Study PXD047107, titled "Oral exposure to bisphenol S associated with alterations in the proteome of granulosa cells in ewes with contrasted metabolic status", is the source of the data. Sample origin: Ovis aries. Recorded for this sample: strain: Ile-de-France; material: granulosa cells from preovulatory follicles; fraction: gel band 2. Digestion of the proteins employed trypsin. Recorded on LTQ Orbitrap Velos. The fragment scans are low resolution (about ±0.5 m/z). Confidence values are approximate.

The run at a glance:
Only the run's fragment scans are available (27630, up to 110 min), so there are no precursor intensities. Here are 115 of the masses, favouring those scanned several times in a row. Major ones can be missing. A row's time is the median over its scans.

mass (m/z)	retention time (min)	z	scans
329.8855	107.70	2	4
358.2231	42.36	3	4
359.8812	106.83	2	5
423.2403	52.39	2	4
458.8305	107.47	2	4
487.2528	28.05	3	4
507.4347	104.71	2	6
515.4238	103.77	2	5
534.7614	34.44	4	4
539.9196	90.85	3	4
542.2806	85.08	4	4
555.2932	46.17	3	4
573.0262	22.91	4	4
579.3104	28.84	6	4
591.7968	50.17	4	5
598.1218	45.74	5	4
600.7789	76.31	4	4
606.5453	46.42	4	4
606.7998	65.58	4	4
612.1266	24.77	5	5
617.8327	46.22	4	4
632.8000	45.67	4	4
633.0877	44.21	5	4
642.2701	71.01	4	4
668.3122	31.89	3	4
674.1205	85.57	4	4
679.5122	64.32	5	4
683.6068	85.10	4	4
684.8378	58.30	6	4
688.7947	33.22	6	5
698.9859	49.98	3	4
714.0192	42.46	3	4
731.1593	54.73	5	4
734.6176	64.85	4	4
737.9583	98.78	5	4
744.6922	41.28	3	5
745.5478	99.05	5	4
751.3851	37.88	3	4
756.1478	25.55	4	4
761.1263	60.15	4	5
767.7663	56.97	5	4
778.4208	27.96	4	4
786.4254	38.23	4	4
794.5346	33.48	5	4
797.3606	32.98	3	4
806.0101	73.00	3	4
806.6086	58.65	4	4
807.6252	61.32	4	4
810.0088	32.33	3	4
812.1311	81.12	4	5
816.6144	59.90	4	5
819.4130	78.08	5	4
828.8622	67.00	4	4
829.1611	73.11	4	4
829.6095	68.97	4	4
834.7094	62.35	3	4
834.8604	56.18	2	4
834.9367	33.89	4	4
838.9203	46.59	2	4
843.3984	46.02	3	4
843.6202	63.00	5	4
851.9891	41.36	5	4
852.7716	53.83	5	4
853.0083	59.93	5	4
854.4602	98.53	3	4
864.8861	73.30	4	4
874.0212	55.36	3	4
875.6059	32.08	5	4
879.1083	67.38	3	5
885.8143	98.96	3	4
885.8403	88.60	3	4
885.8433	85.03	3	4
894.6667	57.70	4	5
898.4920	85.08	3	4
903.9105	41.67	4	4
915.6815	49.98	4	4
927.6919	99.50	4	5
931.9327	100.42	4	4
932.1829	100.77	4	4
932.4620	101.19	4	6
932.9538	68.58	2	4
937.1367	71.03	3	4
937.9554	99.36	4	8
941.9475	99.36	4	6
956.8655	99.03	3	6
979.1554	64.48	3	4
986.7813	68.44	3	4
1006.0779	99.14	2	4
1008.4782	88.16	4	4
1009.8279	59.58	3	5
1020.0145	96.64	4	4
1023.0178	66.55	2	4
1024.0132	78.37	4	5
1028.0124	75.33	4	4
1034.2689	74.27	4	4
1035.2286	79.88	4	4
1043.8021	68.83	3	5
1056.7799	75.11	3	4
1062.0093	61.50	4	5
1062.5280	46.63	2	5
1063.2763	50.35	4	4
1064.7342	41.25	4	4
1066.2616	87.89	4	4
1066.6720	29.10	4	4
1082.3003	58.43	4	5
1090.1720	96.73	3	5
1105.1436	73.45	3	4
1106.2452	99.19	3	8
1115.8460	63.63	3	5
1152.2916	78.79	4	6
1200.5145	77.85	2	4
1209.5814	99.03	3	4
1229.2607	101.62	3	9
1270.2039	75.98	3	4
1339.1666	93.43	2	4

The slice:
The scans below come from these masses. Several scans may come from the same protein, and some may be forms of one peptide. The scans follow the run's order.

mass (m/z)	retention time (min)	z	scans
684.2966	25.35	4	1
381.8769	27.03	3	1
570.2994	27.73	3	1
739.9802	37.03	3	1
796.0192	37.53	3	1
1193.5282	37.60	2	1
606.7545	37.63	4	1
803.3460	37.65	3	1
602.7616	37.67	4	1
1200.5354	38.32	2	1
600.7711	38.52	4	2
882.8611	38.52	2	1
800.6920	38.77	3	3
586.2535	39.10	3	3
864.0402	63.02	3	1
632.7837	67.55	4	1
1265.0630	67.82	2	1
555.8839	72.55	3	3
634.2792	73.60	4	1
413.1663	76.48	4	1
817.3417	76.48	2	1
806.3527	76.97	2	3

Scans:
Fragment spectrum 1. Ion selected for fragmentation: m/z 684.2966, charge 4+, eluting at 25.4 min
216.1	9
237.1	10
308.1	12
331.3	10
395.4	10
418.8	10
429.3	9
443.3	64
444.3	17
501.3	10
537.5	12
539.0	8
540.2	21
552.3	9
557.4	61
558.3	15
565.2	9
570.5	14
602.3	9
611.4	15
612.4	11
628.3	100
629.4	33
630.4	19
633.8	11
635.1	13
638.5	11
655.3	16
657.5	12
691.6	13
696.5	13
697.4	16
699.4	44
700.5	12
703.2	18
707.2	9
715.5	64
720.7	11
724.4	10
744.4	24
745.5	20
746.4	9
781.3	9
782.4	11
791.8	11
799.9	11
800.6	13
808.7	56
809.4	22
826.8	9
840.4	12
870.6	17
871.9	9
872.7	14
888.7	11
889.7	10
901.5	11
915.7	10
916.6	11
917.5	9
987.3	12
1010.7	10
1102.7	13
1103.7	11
Candidate: QC(cam)SK(me)EDGGGWWYNRC(cam)HAANPNGR (less likely) / QC(cam)SKE(me)DGGGWWYNRC(cam)HAANPNGR (less likely) / QC(cam)SKED(me)GGGWWYNRC(cam)HAANPNGR (less likely)
Same sequence; the site is what is uncertain.
Ion assignments (top candidate):
443.3 → y4
557.4 → y5 +N
628.3 → y6 +A
699.4 → y7 +A
715.5 → y12(2+)
808.7 → y13(2+) +W
901.5 → y14(2+) +W
987.3 → y17(2+) +GGG
501.3 → b4-NH3
744.4 → b6-H2O
633.8 → y11(2+) or b15(3+)
444.3 → y4 isotope
558.3 → y5 isotope
629.4 → y6 isotope
700.5 → y7 isotope

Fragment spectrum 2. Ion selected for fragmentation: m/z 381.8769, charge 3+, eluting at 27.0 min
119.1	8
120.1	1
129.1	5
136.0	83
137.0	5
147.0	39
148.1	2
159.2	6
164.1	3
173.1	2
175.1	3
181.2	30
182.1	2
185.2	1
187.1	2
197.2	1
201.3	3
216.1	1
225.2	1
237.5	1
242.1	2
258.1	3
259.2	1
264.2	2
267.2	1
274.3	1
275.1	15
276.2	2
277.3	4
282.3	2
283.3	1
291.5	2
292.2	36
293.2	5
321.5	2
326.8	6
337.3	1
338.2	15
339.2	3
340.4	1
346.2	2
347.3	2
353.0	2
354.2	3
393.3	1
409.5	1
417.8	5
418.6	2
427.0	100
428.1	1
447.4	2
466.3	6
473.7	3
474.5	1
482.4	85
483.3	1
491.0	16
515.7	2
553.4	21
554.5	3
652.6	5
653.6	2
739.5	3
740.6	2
Candidate: YQLSVSKYR (almost certain)
Ion assignments:
175.1 → y1 +R
338.2 → y2 +Y
466.3 → y3 +K
553.4 → y4 +S
277.3 → y4(2+)
652.6 → y5 +V
326.8 → y5(2+)
739.5 → y6 +S
427.0 → y7(2+) +L
491.0 → y8(2+) +Q
292.2 → b2 +YQ
275.1 → b2-NH3
136.0 → imm. Y
554.5 → y4 isotope
653.6 → y5 isotope
740.6 → y6 isotope

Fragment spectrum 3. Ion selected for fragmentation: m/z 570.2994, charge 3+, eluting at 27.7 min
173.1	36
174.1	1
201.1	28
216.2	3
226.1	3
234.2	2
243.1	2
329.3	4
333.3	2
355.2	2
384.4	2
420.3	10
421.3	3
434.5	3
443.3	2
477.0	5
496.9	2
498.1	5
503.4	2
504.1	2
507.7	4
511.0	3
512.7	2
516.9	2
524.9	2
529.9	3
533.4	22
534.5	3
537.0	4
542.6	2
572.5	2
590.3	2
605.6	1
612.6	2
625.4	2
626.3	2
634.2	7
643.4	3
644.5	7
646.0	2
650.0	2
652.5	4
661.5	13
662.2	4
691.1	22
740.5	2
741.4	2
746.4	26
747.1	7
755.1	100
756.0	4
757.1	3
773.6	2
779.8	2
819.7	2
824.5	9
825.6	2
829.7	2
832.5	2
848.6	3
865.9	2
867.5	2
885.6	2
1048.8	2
Candidate: TVQNEANKYQLSVSK (almost certain)
Ion assignments:
234.2 → y2 +SK
420.3 → y4 +SV
533.4 → y5 +L
661.5 → y6 +Q
824.5 → y7 +Y
477.0 → y8(2+) +K
691.1 → y12(2+)
755.1 → y13(2+) +Q
201.1 → b2 +TV
329.3 → b3 +Q
885.6 → b8
216.2 → y2-H2O
644.5 → y6-NH3
173.1 → a2
746.4 → y13-NH3(2+) or y13-H2O(2+)
421.3 → y4 isotope
534.5 → y5 isotope
825.6 → y7 isotope

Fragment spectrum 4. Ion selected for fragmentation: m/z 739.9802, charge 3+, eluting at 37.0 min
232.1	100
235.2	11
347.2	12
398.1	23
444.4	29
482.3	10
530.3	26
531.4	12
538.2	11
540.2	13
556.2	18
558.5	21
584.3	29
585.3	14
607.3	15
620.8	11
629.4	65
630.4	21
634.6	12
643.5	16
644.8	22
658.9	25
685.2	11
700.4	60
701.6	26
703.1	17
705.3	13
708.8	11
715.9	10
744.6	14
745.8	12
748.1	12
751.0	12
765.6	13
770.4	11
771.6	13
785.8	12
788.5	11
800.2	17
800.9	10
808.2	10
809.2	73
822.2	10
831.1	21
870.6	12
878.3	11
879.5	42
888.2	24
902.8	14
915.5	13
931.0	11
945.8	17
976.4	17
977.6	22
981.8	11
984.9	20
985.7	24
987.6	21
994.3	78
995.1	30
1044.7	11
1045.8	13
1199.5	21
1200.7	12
Candidate: EDGGGWWYNRC(cam)HAANPN(deam)GR (almost certain)
Ion assignments:
232.1 → y2 +GR
347.2 → y3 +N(deam)
444.4 → y4 +P
558.5 → y5 +N
629.4 → y6 +A
700.4 → y7 +A
634.6 → y11(2+)
715.9 → y12(2+) +Y
809.2 → y13(2+) +W
987.6 → y17(2+)
658.9 → y17(3+)
788.5 → b7
831.1 → b14(2+)
888.2 → b15(2+) +N
994.3 → b17(2+) +PN(deam)
584.3 → b6-H2O
770.4 → b7-H2O
585.3 → b6-H2O isotope
630.4 → y6 isotope
701.6 → y7 isotope

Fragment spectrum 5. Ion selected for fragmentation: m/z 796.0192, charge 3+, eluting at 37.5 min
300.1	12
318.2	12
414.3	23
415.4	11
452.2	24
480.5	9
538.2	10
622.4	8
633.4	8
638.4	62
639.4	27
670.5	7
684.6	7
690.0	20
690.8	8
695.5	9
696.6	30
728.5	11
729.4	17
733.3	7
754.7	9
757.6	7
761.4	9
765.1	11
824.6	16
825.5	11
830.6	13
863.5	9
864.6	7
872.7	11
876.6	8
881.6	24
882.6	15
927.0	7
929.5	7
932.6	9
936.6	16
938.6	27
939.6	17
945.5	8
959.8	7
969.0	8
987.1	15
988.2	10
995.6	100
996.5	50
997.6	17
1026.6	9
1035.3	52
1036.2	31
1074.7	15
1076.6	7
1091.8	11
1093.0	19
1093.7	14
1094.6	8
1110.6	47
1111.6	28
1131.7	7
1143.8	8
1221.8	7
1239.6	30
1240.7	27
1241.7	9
Candidate: TTDPTKQC(cam)SKEDGGGWWYNR (almost certain)
Ion assignments:
452.2 → y3 +YNR
638.4 → y4 +W
824.6 → y5 +W
881.6 → y6 +G
938.6 → y7 +G
995.6 → y8 +G
1110.6 → y9 +D
1239.6 → y10 +E
684.6 → y11(2+) +K
1035.3 → y17(2+)
690.8 → y17(3+)
318.2 → b3 +TTD
932.6 → b8
696.6 → b12(2+)
927.0 → y15-H2O(2+)
639.4 → y4 isotope
825.5 → y5 isotope
882.6 → y6 isotope
939.6 → y7 isotope
996.5 → y8 isotope
1111.6 → y9 isotope
1240.7 → y10 isotope

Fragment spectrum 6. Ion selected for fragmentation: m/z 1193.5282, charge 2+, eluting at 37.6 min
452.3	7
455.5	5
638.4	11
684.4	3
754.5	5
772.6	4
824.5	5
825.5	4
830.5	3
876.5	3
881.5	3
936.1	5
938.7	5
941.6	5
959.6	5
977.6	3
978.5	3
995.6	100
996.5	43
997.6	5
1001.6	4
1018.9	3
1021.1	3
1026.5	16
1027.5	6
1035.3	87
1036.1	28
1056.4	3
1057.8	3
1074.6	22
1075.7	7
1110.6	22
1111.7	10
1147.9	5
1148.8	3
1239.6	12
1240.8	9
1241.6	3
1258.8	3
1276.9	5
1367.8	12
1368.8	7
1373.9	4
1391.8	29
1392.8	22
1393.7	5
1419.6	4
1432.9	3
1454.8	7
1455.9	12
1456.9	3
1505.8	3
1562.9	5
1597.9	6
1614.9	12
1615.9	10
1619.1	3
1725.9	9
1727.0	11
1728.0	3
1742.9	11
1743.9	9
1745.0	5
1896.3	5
The same neutral mass as scan 5, in a different charge state and at about the same time. Shared peaks include that scan's y5, y6, y7, y8, y9, y10, y11(2+) and y17(2+).
Candidate: TTDPTKQC(cam)SKEDGGGWWYNR (almost certain)
Ion assignments:
452.3 → y3 +YNR
638.4 → y4 +W
824.5 → y5 +W
881.5 → y6 +G
938.7 → y7 +G
995.6 → y8 +G
1110.6 → y9 +D
1239.6 → y10 +E
1367.8 → y11 +K
684.4 → y11(2+)
1454.8 → y12 +S
1614.9 → y13 +C(cam)
1742.9 → y14 +Q
936.1 → y15(2+) +K
1035.3 → y17(2+) +PT
772.6 → b7
1276.9 → b11
1391.8 → b12 +D
1505.8 → b14 +GG
1562.9 → b15 +G
1597.9 → y13-NH3
1725.9 → y14-NH3
754.5 → b7-H2O
1001.6 → b9-H2O
1258.8 → b11-H2O
1373.9 → b12-H2O
996.5 → y8 isotope
1111.7 → y9 isotope
1240.8 → y10 isotope
1368.8 → y11 isotope
1392.8 → b12 isotope
1615.9 → y13 isotope
1727.0 → y14-NH3 isotope
1743.9 → y14 isotope

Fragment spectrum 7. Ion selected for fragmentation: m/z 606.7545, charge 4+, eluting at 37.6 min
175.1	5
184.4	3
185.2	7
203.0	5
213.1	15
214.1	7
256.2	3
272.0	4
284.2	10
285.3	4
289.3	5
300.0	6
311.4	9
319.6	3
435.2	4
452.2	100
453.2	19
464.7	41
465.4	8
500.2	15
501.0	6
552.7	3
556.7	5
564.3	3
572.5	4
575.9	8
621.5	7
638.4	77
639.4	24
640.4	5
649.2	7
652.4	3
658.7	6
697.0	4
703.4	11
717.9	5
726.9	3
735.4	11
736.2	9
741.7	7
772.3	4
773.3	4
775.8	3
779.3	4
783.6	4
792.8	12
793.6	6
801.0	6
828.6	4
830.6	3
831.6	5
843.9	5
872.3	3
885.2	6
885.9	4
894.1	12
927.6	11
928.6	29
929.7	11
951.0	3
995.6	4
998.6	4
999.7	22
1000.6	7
Candidate: none found

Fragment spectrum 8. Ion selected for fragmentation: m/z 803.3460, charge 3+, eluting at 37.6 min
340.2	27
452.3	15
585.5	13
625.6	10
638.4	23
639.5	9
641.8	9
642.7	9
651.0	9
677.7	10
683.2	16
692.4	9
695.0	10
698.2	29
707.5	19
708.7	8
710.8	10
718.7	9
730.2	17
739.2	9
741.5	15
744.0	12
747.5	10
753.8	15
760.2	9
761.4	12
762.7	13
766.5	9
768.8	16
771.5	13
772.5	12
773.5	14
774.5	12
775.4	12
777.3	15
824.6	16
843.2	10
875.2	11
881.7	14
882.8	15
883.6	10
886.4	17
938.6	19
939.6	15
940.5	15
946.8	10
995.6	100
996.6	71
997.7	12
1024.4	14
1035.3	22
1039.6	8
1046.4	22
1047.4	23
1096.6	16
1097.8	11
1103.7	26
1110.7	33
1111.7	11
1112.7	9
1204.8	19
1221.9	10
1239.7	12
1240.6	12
Candidate: no confident match

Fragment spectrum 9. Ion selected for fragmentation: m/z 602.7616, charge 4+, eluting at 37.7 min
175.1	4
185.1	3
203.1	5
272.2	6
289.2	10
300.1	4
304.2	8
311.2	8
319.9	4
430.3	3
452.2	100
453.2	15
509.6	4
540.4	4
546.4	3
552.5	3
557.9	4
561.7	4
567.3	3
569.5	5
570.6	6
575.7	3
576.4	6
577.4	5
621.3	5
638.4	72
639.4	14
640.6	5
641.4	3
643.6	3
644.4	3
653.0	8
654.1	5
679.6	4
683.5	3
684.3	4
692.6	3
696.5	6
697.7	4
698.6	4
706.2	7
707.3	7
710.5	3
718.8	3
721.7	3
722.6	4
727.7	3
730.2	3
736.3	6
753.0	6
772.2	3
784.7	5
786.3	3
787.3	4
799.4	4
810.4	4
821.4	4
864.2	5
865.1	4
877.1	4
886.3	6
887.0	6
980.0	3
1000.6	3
Candidate: unknown

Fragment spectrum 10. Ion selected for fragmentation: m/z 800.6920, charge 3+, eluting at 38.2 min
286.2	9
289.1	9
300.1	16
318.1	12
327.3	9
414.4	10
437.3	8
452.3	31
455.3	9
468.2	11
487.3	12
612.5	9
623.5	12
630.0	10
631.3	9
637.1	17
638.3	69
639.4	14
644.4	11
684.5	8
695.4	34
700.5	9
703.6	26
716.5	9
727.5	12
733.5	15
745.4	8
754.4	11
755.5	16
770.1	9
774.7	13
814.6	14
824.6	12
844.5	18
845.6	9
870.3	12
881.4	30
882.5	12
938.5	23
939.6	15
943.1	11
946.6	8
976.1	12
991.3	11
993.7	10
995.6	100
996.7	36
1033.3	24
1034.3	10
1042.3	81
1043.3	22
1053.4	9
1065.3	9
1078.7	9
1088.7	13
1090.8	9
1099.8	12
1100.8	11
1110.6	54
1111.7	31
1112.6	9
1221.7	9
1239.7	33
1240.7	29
Relative to scan 6, this peptide measures about 14.01 Da heavier. Recurring here: scan 6's y4, y5, y6, y7, y8, y9, y10 and y11(2+). Moved by the same mass, divided by the ion's charge: scan 6's y15(2+) to 943.1, y17(2+) to 1042.3.
Candidate: TTDPTKQC(pam)SKEDGGGWWYNR (highly likely)
Ion assignments:
289.1 → y2 +NR
452.3 → y3 +Y
638.3 → y4 +W
824.6 → y5 +W
881.4 → y6 +G
938.5 → y7 +G
995.6 → y8 +G
1110.6 → y9 +D
1239.7 → y10 +E
684.5 → y11(2+) +K
943.1 → y15(2+)
993.7 → y16(2+) +T
1042.3 → y17(2+) +P
695.4 → y17(3+)
1099.8 → y18(2+) +D
318.1 → b3 +TTD
644.4 → b6 +PTK
946.6 → b8 +QC(pam)
703.6 → b12(2+)
300.1 → b3-H2O
754.4 → b7-H2O
639.4 → y4 isotope
882.5 → y6 isotope
939.6 → y7 isotope
996.7 → y8 isotope
1111.7 → y9 isotope
1240.7 → y10 isotope

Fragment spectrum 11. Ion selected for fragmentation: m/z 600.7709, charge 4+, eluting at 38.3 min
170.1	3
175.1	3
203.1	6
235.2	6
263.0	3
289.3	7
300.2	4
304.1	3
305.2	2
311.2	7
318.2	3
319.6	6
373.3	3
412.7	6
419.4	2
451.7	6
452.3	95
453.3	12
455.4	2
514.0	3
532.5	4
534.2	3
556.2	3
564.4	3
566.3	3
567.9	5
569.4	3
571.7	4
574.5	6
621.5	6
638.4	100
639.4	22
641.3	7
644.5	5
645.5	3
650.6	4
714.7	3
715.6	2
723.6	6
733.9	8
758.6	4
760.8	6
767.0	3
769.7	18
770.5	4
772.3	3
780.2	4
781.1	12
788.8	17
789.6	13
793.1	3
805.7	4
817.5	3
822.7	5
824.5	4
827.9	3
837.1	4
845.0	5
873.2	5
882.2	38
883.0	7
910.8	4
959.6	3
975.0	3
The same neutral mass as scan 10, at another charge and at about the same time. The peaks in common include scan 10's b3, b6, y2, y3, y4 and y5.
Candidate: TTDPTKQC(pam)SKEDGGGWWYNR (more likely than not)
Ion assignments:
289.3 → y2 +NR
452.3 → y3 +Y
638.4 → y4 +W
824.5 → y5 +W
203.1 → b2 +TT
318.2 → b3 +D
644.5 → b6 +PTK
772.3 → b7 +Q
788.8 → b15(2+)
882.2 → b16(2+) +W
300.2 → b3-H2O
453.3 → y3 isotope
639.4 → y4 isotope
645.5 → b6 isotope

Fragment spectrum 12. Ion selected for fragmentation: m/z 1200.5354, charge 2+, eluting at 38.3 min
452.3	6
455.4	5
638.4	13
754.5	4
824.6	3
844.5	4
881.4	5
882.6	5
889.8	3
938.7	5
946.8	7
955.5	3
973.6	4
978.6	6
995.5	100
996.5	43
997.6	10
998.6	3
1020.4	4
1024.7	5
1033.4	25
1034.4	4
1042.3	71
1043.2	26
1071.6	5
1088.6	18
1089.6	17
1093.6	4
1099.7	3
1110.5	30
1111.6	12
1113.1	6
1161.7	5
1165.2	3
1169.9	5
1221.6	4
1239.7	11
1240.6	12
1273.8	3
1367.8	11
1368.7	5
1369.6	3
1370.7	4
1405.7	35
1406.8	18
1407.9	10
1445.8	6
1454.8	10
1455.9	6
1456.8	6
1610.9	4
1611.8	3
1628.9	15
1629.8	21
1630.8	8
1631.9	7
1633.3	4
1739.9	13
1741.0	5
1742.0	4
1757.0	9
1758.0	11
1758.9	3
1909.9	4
The same neutral mass as scan 10, in a different charge state and at about the same time. Shared peaks include that scan's y5, y6, y7, y8, y9, y10, y17(2+) and y18(2+).
Candidate: TTDPTKQC(pam)SKEDGGGWWYNR (highly likely)
Ion assignments:
452.3 → y3 +YNR
638.4 → y4 +W
824.6 → y5 +W
881.4 → y6 +G
938.7 → y7 +G
995.5 → y8 +G
1110.5 → y9 +D
1239.7 → y10 +E
1367.8 → y11 +K
1454.8 → y12 +S
1628.9 → y13 +C(pam)
1757.0 → y14 +Q
1042.3 → y17(2+) +PTK
1099.7 → y18(2+) +D
1033.4 → b9
1161.7 → b10 +K
1405.7 → b12 +ED
978.6 → y8-NH3
1093.6 → y9-NH3
1221.6 → y10-H2O
1610.9 → y13-H2O
1739.9 → y14-NH3
754.5 → b7-H2O
1273.8 → b11-NH3
1445.8 → b13-NH3
996.5 → y8 isotope
1034.4 → b9 isotope
1111.6 → y9 isotope
1368.7 → y11 isotope
1406.8 → b12 isotope
1455.9 → y12 isotope
1741.0 → y14-NH3 isotope
1758.0 → y14 isotope

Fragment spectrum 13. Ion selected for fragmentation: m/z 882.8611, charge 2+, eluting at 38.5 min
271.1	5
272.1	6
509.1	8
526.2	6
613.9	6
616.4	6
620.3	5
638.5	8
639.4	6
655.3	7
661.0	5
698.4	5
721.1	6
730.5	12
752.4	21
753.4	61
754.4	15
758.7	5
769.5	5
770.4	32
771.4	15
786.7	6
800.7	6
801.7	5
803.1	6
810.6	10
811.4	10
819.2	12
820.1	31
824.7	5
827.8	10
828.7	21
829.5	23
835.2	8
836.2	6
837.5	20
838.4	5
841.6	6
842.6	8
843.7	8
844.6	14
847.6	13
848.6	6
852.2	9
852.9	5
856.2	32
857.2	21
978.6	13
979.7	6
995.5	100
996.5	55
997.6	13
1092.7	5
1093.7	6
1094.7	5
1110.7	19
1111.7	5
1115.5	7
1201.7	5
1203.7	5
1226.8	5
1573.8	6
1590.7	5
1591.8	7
Candidate: unidentified

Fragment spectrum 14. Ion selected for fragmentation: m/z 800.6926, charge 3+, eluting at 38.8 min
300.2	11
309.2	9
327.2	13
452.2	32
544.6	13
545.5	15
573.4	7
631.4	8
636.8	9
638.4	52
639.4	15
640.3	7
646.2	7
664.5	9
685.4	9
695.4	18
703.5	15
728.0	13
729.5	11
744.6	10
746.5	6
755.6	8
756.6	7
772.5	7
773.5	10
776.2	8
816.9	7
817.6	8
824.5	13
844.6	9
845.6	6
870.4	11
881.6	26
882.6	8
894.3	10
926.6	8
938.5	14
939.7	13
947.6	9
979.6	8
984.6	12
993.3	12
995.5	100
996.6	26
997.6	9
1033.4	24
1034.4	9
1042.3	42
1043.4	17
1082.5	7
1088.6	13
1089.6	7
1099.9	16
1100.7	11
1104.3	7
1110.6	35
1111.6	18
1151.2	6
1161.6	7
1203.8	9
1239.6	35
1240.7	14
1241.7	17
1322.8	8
The same neutral mass as scan 12, at another charge and at about the same time. The peaks in common include that scan's y5, y6, y7, y8, y9, y10, y17(2+) and y18(2+).
Candidate: TTDPTKQC(pam)SKEDGGGWWYNR (more likely than not)
Ion assignments:
452.2 → y3 +YNR
638.4 → y4 +W
824.5 → y5 +W
881.6 → y6 +G
938.5 → y7 +G
995.5 → y8 +G
1110.6 → y9 +D
1239.6 → y10 +E
728.0 → y12(2+) +SK
1042.3 → y17(2+)
1099.9 → y18(2+) +D
772.5 → b7
1161.6 → b10 +C(pam)SK
646.2 → b11(2+) +E
703.5 → b12(2+) +D
300.2 → b3-H2O
636.8 → b11-H2O(2+)
1033.4 → b9 or y17-H2O(2+)
639.4 → y4 isotope
882.6 → y6 isotope
996.6 → y8 isotope
1111.6 → y9 isotope
1240.7 → y10 isotope

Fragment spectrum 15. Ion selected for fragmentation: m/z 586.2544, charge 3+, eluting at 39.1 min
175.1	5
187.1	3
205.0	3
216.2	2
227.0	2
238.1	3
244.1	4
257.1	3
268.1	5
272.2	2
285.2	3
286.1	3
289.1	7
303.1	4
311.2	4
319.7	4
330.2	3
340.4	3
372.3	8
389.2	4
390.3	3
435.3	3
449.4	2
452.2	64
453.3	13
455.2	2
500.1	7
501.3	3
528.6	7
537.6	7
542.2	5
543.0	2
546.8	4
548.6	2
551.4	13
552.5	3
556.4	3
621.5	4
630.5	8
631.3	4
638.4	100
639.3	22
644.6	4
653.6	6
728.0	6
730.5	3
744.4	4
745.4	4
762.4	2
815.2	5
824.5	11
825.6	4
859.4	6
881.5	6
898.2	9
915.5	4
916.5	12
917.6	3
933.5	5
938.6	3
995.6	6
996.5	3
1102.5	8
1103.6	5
Against scan 10, this peptide measures about 643.31 Da lighter. The peaks in common include that scan's y2, y3, y4, y5, y6, y7 and y8. Moved by the same mass: scan 10's b8 to 303.1 (b2 here).
Candidate: QC(pam)SKEDGGGWWYNR (highly likely)
Ion assignments:
175.1 → y1 +R
289.1 → y2 +N
452.2 → y3 +Y
638.4 → y4 +W
824.5 → y5 +W
881.5 → y6 +G
938.6 → y7 +G
995.6 → y8 +G
728.0 → y12(2+)
815.2 → y13(2+) +C(pam)
303.1 → b2 +QC(pam)
762.4 → b6
933.5 → b9 +GGG
285.2 → b2-H2O
372.3 → b3-H2O
744.4 → b6-H2O
916.5 → b9-NH3
1102.5 → b10-NH3
551.4 → b10-H2O(2+)
453.3 → y3 isotope
639.3 → y4 isotope
825.6 → y5 isotope
917.6 → b9-NH3 isotope
996.5 → y8 isotope
1103.6 → b10-NH3 isotope

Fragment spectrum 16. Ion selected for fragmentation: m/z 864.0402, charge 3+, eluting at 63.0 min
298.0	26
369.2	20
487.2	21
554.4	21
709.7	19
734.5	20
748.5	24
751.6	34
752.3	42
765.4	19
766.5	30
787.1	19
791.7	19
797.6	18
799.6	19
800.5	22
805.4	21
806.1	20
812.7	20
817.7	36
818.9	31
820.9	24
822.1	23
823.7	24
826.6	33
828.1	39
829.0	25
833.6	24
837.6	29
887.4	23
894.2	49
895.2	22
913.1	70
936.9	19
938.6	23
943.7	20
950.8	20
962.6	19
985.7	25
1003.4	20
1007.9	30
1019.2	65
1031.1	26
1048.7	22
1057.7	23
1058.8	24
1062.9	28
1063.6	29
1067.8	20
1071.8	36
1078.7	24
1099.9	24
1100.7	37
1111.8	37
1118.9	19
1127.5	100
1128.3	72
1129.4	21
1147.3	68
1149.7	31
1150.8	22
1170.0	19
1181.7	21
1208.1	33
Candidate: C(cam)HAANPN(deam)GRYYWGGAYTWDMAK (less likely)
Ion assignments:
751.6 → y6
985.7 → y8 +AY
1099.9 → y10 +GG
913.1 → y15(2+)
1019.2 → y17(2+) +PN(deam)
1111.8 → y19(2+) +AN
1147.3 → y20(2+) +A
765.4 → y20(3+)
369.2 → b3 +C(cam)HA
554.4 → b5 +AN
766.5 → b7 +PN(deam)
734.5 → y6-NH3

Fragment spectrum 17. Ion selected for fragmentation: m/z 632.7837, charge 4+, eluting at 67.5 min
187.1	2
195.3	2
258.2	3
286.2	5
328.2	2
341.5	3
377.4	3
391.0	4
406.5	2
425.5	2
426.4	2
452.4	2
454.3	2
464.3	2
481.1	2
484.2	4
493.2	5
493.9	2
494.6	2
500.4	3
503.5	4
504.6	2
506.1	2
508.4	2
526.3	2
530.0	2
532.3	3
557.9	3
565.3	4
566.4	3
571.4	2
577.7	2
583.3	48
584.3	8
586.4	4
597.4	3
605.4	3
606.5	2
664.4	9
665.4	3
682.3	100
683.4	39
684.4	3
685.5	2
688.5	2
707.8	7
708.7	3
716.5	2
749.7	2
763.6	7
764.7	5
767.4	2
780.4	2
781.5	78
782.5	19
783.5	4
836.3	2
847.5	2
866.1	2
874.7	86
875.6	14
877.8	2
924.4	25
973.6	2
Candidate: HGTDDGVVWM(ox)NWQGSWYSMKK (highly likely)
Ion assignments:
493.2 → y4
874.7 → y13(2+)
924.4 → y14(2+) +V
526.3 → b5
583.3 → b6 +G
682.3 → b7 +V
258.2 → y2-NH3
565.3 → b6-H2O
664.4 → b7-H2O
781.5 → y12(2+) or b8
584.3 → b6 isotope
665.4 → b7-H2O isotope
683.4 → b7 isotope

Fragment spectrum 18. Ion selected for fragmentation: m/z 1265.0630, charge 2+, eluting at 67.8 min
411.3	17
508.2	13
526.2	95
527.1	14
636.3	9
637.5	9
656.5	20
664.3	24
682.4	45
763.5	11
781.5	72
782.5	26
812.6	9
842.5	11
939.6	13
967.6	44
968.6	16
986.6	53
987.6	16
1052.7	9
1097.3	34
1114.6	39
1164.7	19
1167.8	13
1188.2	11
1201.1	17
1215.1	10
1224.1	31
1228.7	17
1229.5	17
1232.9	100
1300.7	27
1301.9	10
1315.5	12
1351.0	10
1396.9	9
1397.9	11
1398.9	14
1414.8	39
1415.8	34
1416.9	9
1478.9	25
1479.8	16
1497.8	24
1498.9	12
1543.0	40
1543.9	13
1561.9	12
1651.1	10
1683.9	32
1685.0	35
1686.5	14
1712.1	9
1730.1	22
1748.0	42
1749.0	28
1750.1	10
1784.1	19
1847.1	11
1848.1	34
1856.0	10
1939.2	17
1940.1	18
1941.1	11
Candidate: HGTDDGVVWM(ox)NWQGSWYSMKK picked at isotope +1 (almost certain)
Ion assignments:
656.5 → y5
842.5 → y6 +W
986.6 → y8 +GS
1300.7 → y10 +WQ
1414.8 → y11 +N
1561.9 → y12 +M(ox)
1748.0 → y13 +W
1847.1 → y14 +V
1167.8 → y19(2+)
411.3 → b4
526.2 → b5 +D
682.4 → b7 +GV
781.5 → b8 +V
967.6 → b9 +W
1228.7 → b11 +M(ox)N
1543.0 → b13 +WQ
508.2 → b5-H2O
664.3 → b7-H2O
763.5 → b8-H2O
939.6 → a9
1114.6 → b10 or y9
1396.9 → y11-H2O or b12-H2O
527.1 → b5 isotope
782.5 → b8 isotope
987.6 → y8 isotope
1301.9 → y10 isotope
1415.8 → y11 isotope
1543.9 → b13 isotope
1749.0 → y13 isotope

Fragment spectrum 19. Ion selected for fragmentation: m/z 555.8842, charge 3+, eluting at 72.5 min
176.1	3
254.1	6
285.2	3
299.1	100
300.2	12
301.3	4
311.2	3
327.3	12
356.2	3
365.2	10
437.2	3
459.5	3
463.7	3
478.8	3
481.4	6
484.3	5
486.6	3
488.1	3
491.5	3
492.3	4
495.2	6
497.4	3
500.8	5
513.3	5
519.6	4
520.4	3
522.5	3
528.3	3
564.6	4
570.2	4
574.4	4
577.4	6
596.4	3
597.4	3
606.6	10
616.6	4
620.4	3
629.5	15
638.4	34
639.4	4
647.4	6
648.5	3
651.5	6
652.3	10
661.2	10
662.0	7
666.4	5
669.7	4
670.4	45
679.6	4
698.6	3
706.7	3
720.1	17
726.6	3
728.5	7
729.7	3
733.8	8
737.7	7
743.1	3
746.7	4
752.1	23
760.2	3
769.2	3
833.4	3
Candidate: YYWGGAYTWDM(ox)AK and a calcium ion in place of two protons (+37.947 Da), position not fixed by the fragments (highly likely)
Ion assignments:
365.2 → y3 +M(ox)AK
670.4 → y11(2+)
752.1 → y12(2+) +Y
327.3 → b2 +YY
513.3 → b3 +W
570.2 → b4 +G
661.2 → y11-H2O(2+)
299.1 → a2

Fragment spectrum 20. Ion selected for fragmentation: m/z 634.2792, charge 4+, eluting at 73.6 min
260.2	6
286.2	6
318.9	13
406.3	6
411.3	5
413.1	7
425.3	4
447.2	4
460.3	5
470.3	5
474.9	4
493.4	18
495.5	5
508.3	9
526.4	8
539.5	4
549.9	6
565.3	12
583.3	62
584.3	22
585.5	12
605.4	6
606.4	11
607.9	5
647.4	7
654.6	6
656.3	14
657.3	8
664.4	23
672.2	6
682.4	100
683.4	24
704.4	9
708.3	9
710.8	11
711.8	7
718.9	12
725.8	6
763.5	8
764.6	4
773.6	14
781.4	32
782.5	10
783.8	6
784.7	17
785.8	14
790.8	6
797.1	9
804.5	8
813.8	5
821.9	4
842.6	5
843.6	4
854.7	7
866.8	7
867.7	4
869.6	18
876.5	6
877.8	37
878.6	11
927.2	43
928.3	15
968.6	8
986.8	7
Candidate: no confident match

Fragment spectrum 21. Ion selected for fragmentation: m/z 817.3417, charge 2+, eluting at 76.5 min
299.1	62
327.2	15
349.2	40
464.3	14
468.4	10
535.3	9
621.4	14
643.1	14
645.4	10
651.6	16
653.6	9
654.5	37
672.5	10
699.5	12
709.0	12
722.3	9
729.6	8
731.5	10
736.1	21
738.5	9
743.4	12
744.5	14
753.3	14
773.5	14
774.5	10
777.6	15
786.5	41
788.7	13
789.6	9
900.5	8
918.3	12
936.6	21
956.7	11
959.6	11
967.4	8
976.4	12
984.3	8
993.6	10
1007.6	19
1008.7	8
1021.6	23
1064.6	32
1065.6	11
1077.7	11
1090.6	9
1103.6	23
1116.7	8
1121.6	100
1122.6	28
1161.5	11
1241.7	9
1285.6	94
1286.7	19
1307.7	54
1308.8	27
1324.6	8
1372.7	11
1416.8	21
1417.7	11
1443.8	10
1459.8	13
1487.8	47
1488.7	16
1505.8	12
Compared with scan 19, the neutral mass is about 31.96 Da lighter. Shared peaks include scan 19's b2. Moved by the same mass, divided by the ion's charge: scan 19's y11(2+) to 654.5, y12(2+) to 736.1.
Candidate: YYWGGAYTWDMAK plus a sodium ion in place of a proton (+21.982 Da), site not determined (highly likely)
Ion assignments:
349.2 → y3 +MAK
672.5 → y5 +WD(na)
773.5 → y6 +T
936.6 → y7 +Y
1007.6 → y8 +A
1064.6 → y9 +G
1121.6 → y10 +G
1307.7 → y11 +W
654.5 → y11(2+)
736.1 → y12(2+) +Y
327.2 → b2 +YY
1285.6 → b10
1416.8 → b11 +M
1487.8 → b12 +A
468.4 → y4-H2O
1103.6 → y10-H2O
299.1 → a2
1008.7 → y8 isotope
1065.6 → y9 isotope
1122.6 → y10 isotope
1286.7 → b10 isotope
1308.8 → y11 isotope
1417.7 → b11 isotope
1488.7 → b12 isotope

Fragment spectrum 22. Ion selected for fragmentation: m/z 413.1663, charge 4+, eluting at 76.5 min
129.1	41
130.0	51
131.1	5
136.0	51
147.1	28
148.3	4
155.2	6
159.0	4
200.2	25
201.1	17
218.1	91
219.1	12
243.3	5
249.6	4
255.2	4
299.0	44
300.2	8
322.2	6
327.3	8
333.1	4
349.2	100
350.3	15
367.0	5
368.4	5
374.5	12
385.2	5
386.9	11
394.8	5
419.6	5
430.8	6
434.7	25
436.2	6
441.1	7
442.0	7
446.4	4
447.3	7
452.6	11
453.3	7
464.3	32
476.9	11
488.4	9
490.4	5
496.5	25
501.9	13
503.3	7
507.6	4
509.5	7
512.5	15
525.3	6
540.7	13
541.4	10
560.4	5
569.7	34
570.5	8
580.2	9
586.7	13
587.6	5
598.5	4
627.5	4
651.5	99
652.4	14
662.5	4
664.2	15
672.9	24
Candidate: YYWGGAYTWDMAK, carrying a calcium ion in place of two protons (+37.947 Da) at an undetermined site (highly likely)
Ion assignments:
147.1 → y1 +K
218.1 → y2 +A
349.2 → y3 +M
501.9 → y4 +D(ca)
476.9 → y7(2+) +YTW
512.5 → y8(2+) +A
540.7 → y9(2+) +G
569.7 → y10(2+) +G
327.3 → b2 +YY
651.5 → b10(2+)
129.1 → y1-H2O
200.2 → y2-H2O
299.0 → a2
136.0 → imm. Y
159.0 → imm. W
350.3 → y3 isotope

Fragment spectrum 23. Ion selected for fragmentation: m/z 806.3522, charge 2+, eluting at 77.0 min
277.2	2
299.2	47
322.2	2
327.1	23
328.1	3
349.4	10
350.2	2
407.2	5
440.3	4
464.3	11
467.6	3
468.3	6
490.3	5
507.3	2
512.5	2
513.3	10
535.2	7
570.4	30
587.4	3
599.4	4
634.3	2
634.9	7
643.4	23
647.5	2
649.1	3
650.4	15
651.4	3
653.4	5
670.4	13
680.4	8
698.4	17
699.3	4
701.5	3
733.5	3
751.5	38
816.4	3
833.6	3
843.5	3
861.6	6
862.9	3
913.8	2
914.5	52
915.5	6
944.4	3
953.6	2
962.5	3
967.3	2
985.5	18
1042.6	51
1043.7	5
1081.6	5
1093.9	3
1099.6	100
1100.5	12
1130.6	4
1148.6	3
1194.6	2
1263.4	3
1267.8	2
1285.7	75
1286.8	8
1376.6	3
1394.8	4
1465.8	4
Relative to scan 21, the neutral mass is about 21.98 Da lighter. Shared peaks include scan 21's b2 and y3. Moved by the same mass: that scan's b12 to 1465.8, y5 to 650.4, y6 to 751.5, y7 to 914.5, y8 to 985.5.
Candidate: YYWGGAYTWDMAK (almost certain)
Ion assignments:
349.4 → y3 +MAK
464.3 → y4 +D
650.4 → y5 +W
751.5 → y6 +T
914.5 → y7 +Y
985.5 → y8 +A
1042.6 → y9 +G
1099.6 → y10 +G
1285.7 → y11 +W
643.4 → y11(2+)
327.1 → b2 +YY
513.3 → b3 +W
570.4 → b4 +G
698.4 → b6 +GA
861.6 → b7 +Y
962.5 → b8 +T
1148.6 → b9 +W
1465.8 → b12 +DMA
733.5 → y6-H2O
1081.6 → y10-H2O
680.4 → b6-H2O
843.5 → b7-H2O
1130.6 → b9-H2O
1376.6 → b11-H2O
299.2 → a2
599.4 → a5
670.4 → a6
651.4 → y5 isotope
699.3 → b6 isotope
915.5 → y7 isotope
1043.7 → y9 isotope
1100.5 → y10 isotope
1286.8 → y11 isotope

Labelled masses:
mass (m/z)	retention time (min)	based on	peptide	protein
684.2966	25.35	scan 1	QC(cam)SK(me)EDGGGWWYNRC(cam)HAANPNGR (site uncertain)	Fibrinogen beta chain (A0A836CUX2)
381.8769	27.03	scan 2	YQLSVSKYR	Fibrinogen beta chain (A0A836CUX2)
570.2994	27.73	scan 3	TVQNEANKYQLSVSK	Fibrinogen beta chain (A0A836CUX2)
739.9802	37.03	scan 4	EDGGGWWYNRC(cam)HAANPN(deam)GR	Fibrinogen beta chain (A0A836CUX2)
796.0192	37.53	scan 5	TTDPTKQC(cam)SKEDGGGWWYNR	Fibrinogen beta chain (A0A836CUX2)
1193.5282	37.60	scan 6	TTDPTKQC(cam)SKEDGGGWWYNR	Fibrinogen beta chain (A0A836CUX2)
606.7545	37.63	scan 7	unknown	-
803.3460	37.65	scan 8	unknown	-
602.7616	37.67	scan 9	unknown	-
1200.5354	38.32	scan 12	TTDPTKQC(pam)SKEDGGGWWYNR	Fibrinogen beta chain (A0A836CUX2)
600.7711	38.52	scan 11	TTDPTKQC(pam)SKEDGGGWWYNR (uncertain)	Fibrinogen beta chain (A0A836CUX2), if the peptide is right
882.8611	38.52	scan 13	unknown	-
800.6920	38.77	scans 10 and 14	TTDPTKQC(pam)SKEDGGGWWYNR	Fibrinogen beta chain (A0A836CUX2)
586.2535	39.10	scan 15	QC(pam)SKEDGGGWWYNR	Fibrinogen beta chain (A0A836CUX2)
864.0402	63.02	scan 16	C(cam)HAANPN(deam)GRYYWGGAYTWDMAK (only a guess)	Fibrinogen beta chain (A0A836CUX2), if the peptide is right
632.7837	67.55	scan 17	HGTDDGVVWM(ox)NWQGSWYSMKK	Fibrinogen beta chain (A0A836CUX2)
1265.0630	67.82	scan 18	HGTDDGVVWM(ox)NWQGSWYSMKK picked at isotope +1	Fibrinogen beta chain (A0A836CUX2)
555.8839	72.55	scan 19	YYWGGAYTWDM(ox)AK + a calcium ion in place of two protons (+37.947 Da) (site open)	Fibrinogen beta chain (A0A836CUX2)
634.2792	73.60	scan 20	unknown	-
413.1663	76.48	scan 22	YYWGGAYTWDMAK with a calcium ion in place of two protons (+37.947 Da) (unlocalised)	Fibrinogen beta chain (A0A836CUX2)
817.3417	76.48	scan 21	YYWGGAYTWDMAK with a sodium ion in place of a proton (+21.982 Da); the site is not settled	Fibrinogen beta chain (A0A836CUX2)
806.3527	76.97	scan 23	YYWGGAYTWDMAK	Fibrinogen beta chain (A0A836CUX2)

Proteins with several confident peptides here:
- Scans 1, 2, 3, 4, 5, 6, 10, 12, 15, 17, 18, 19, 21, 22 and 23: 8 peptides of Fibrinogen beta chain (JEQ12_007054, A0A836CUX2). These scans cover residues 363-379 and 420-482 of its 494 residues. Scans 11, 14 and 16 may belong here too.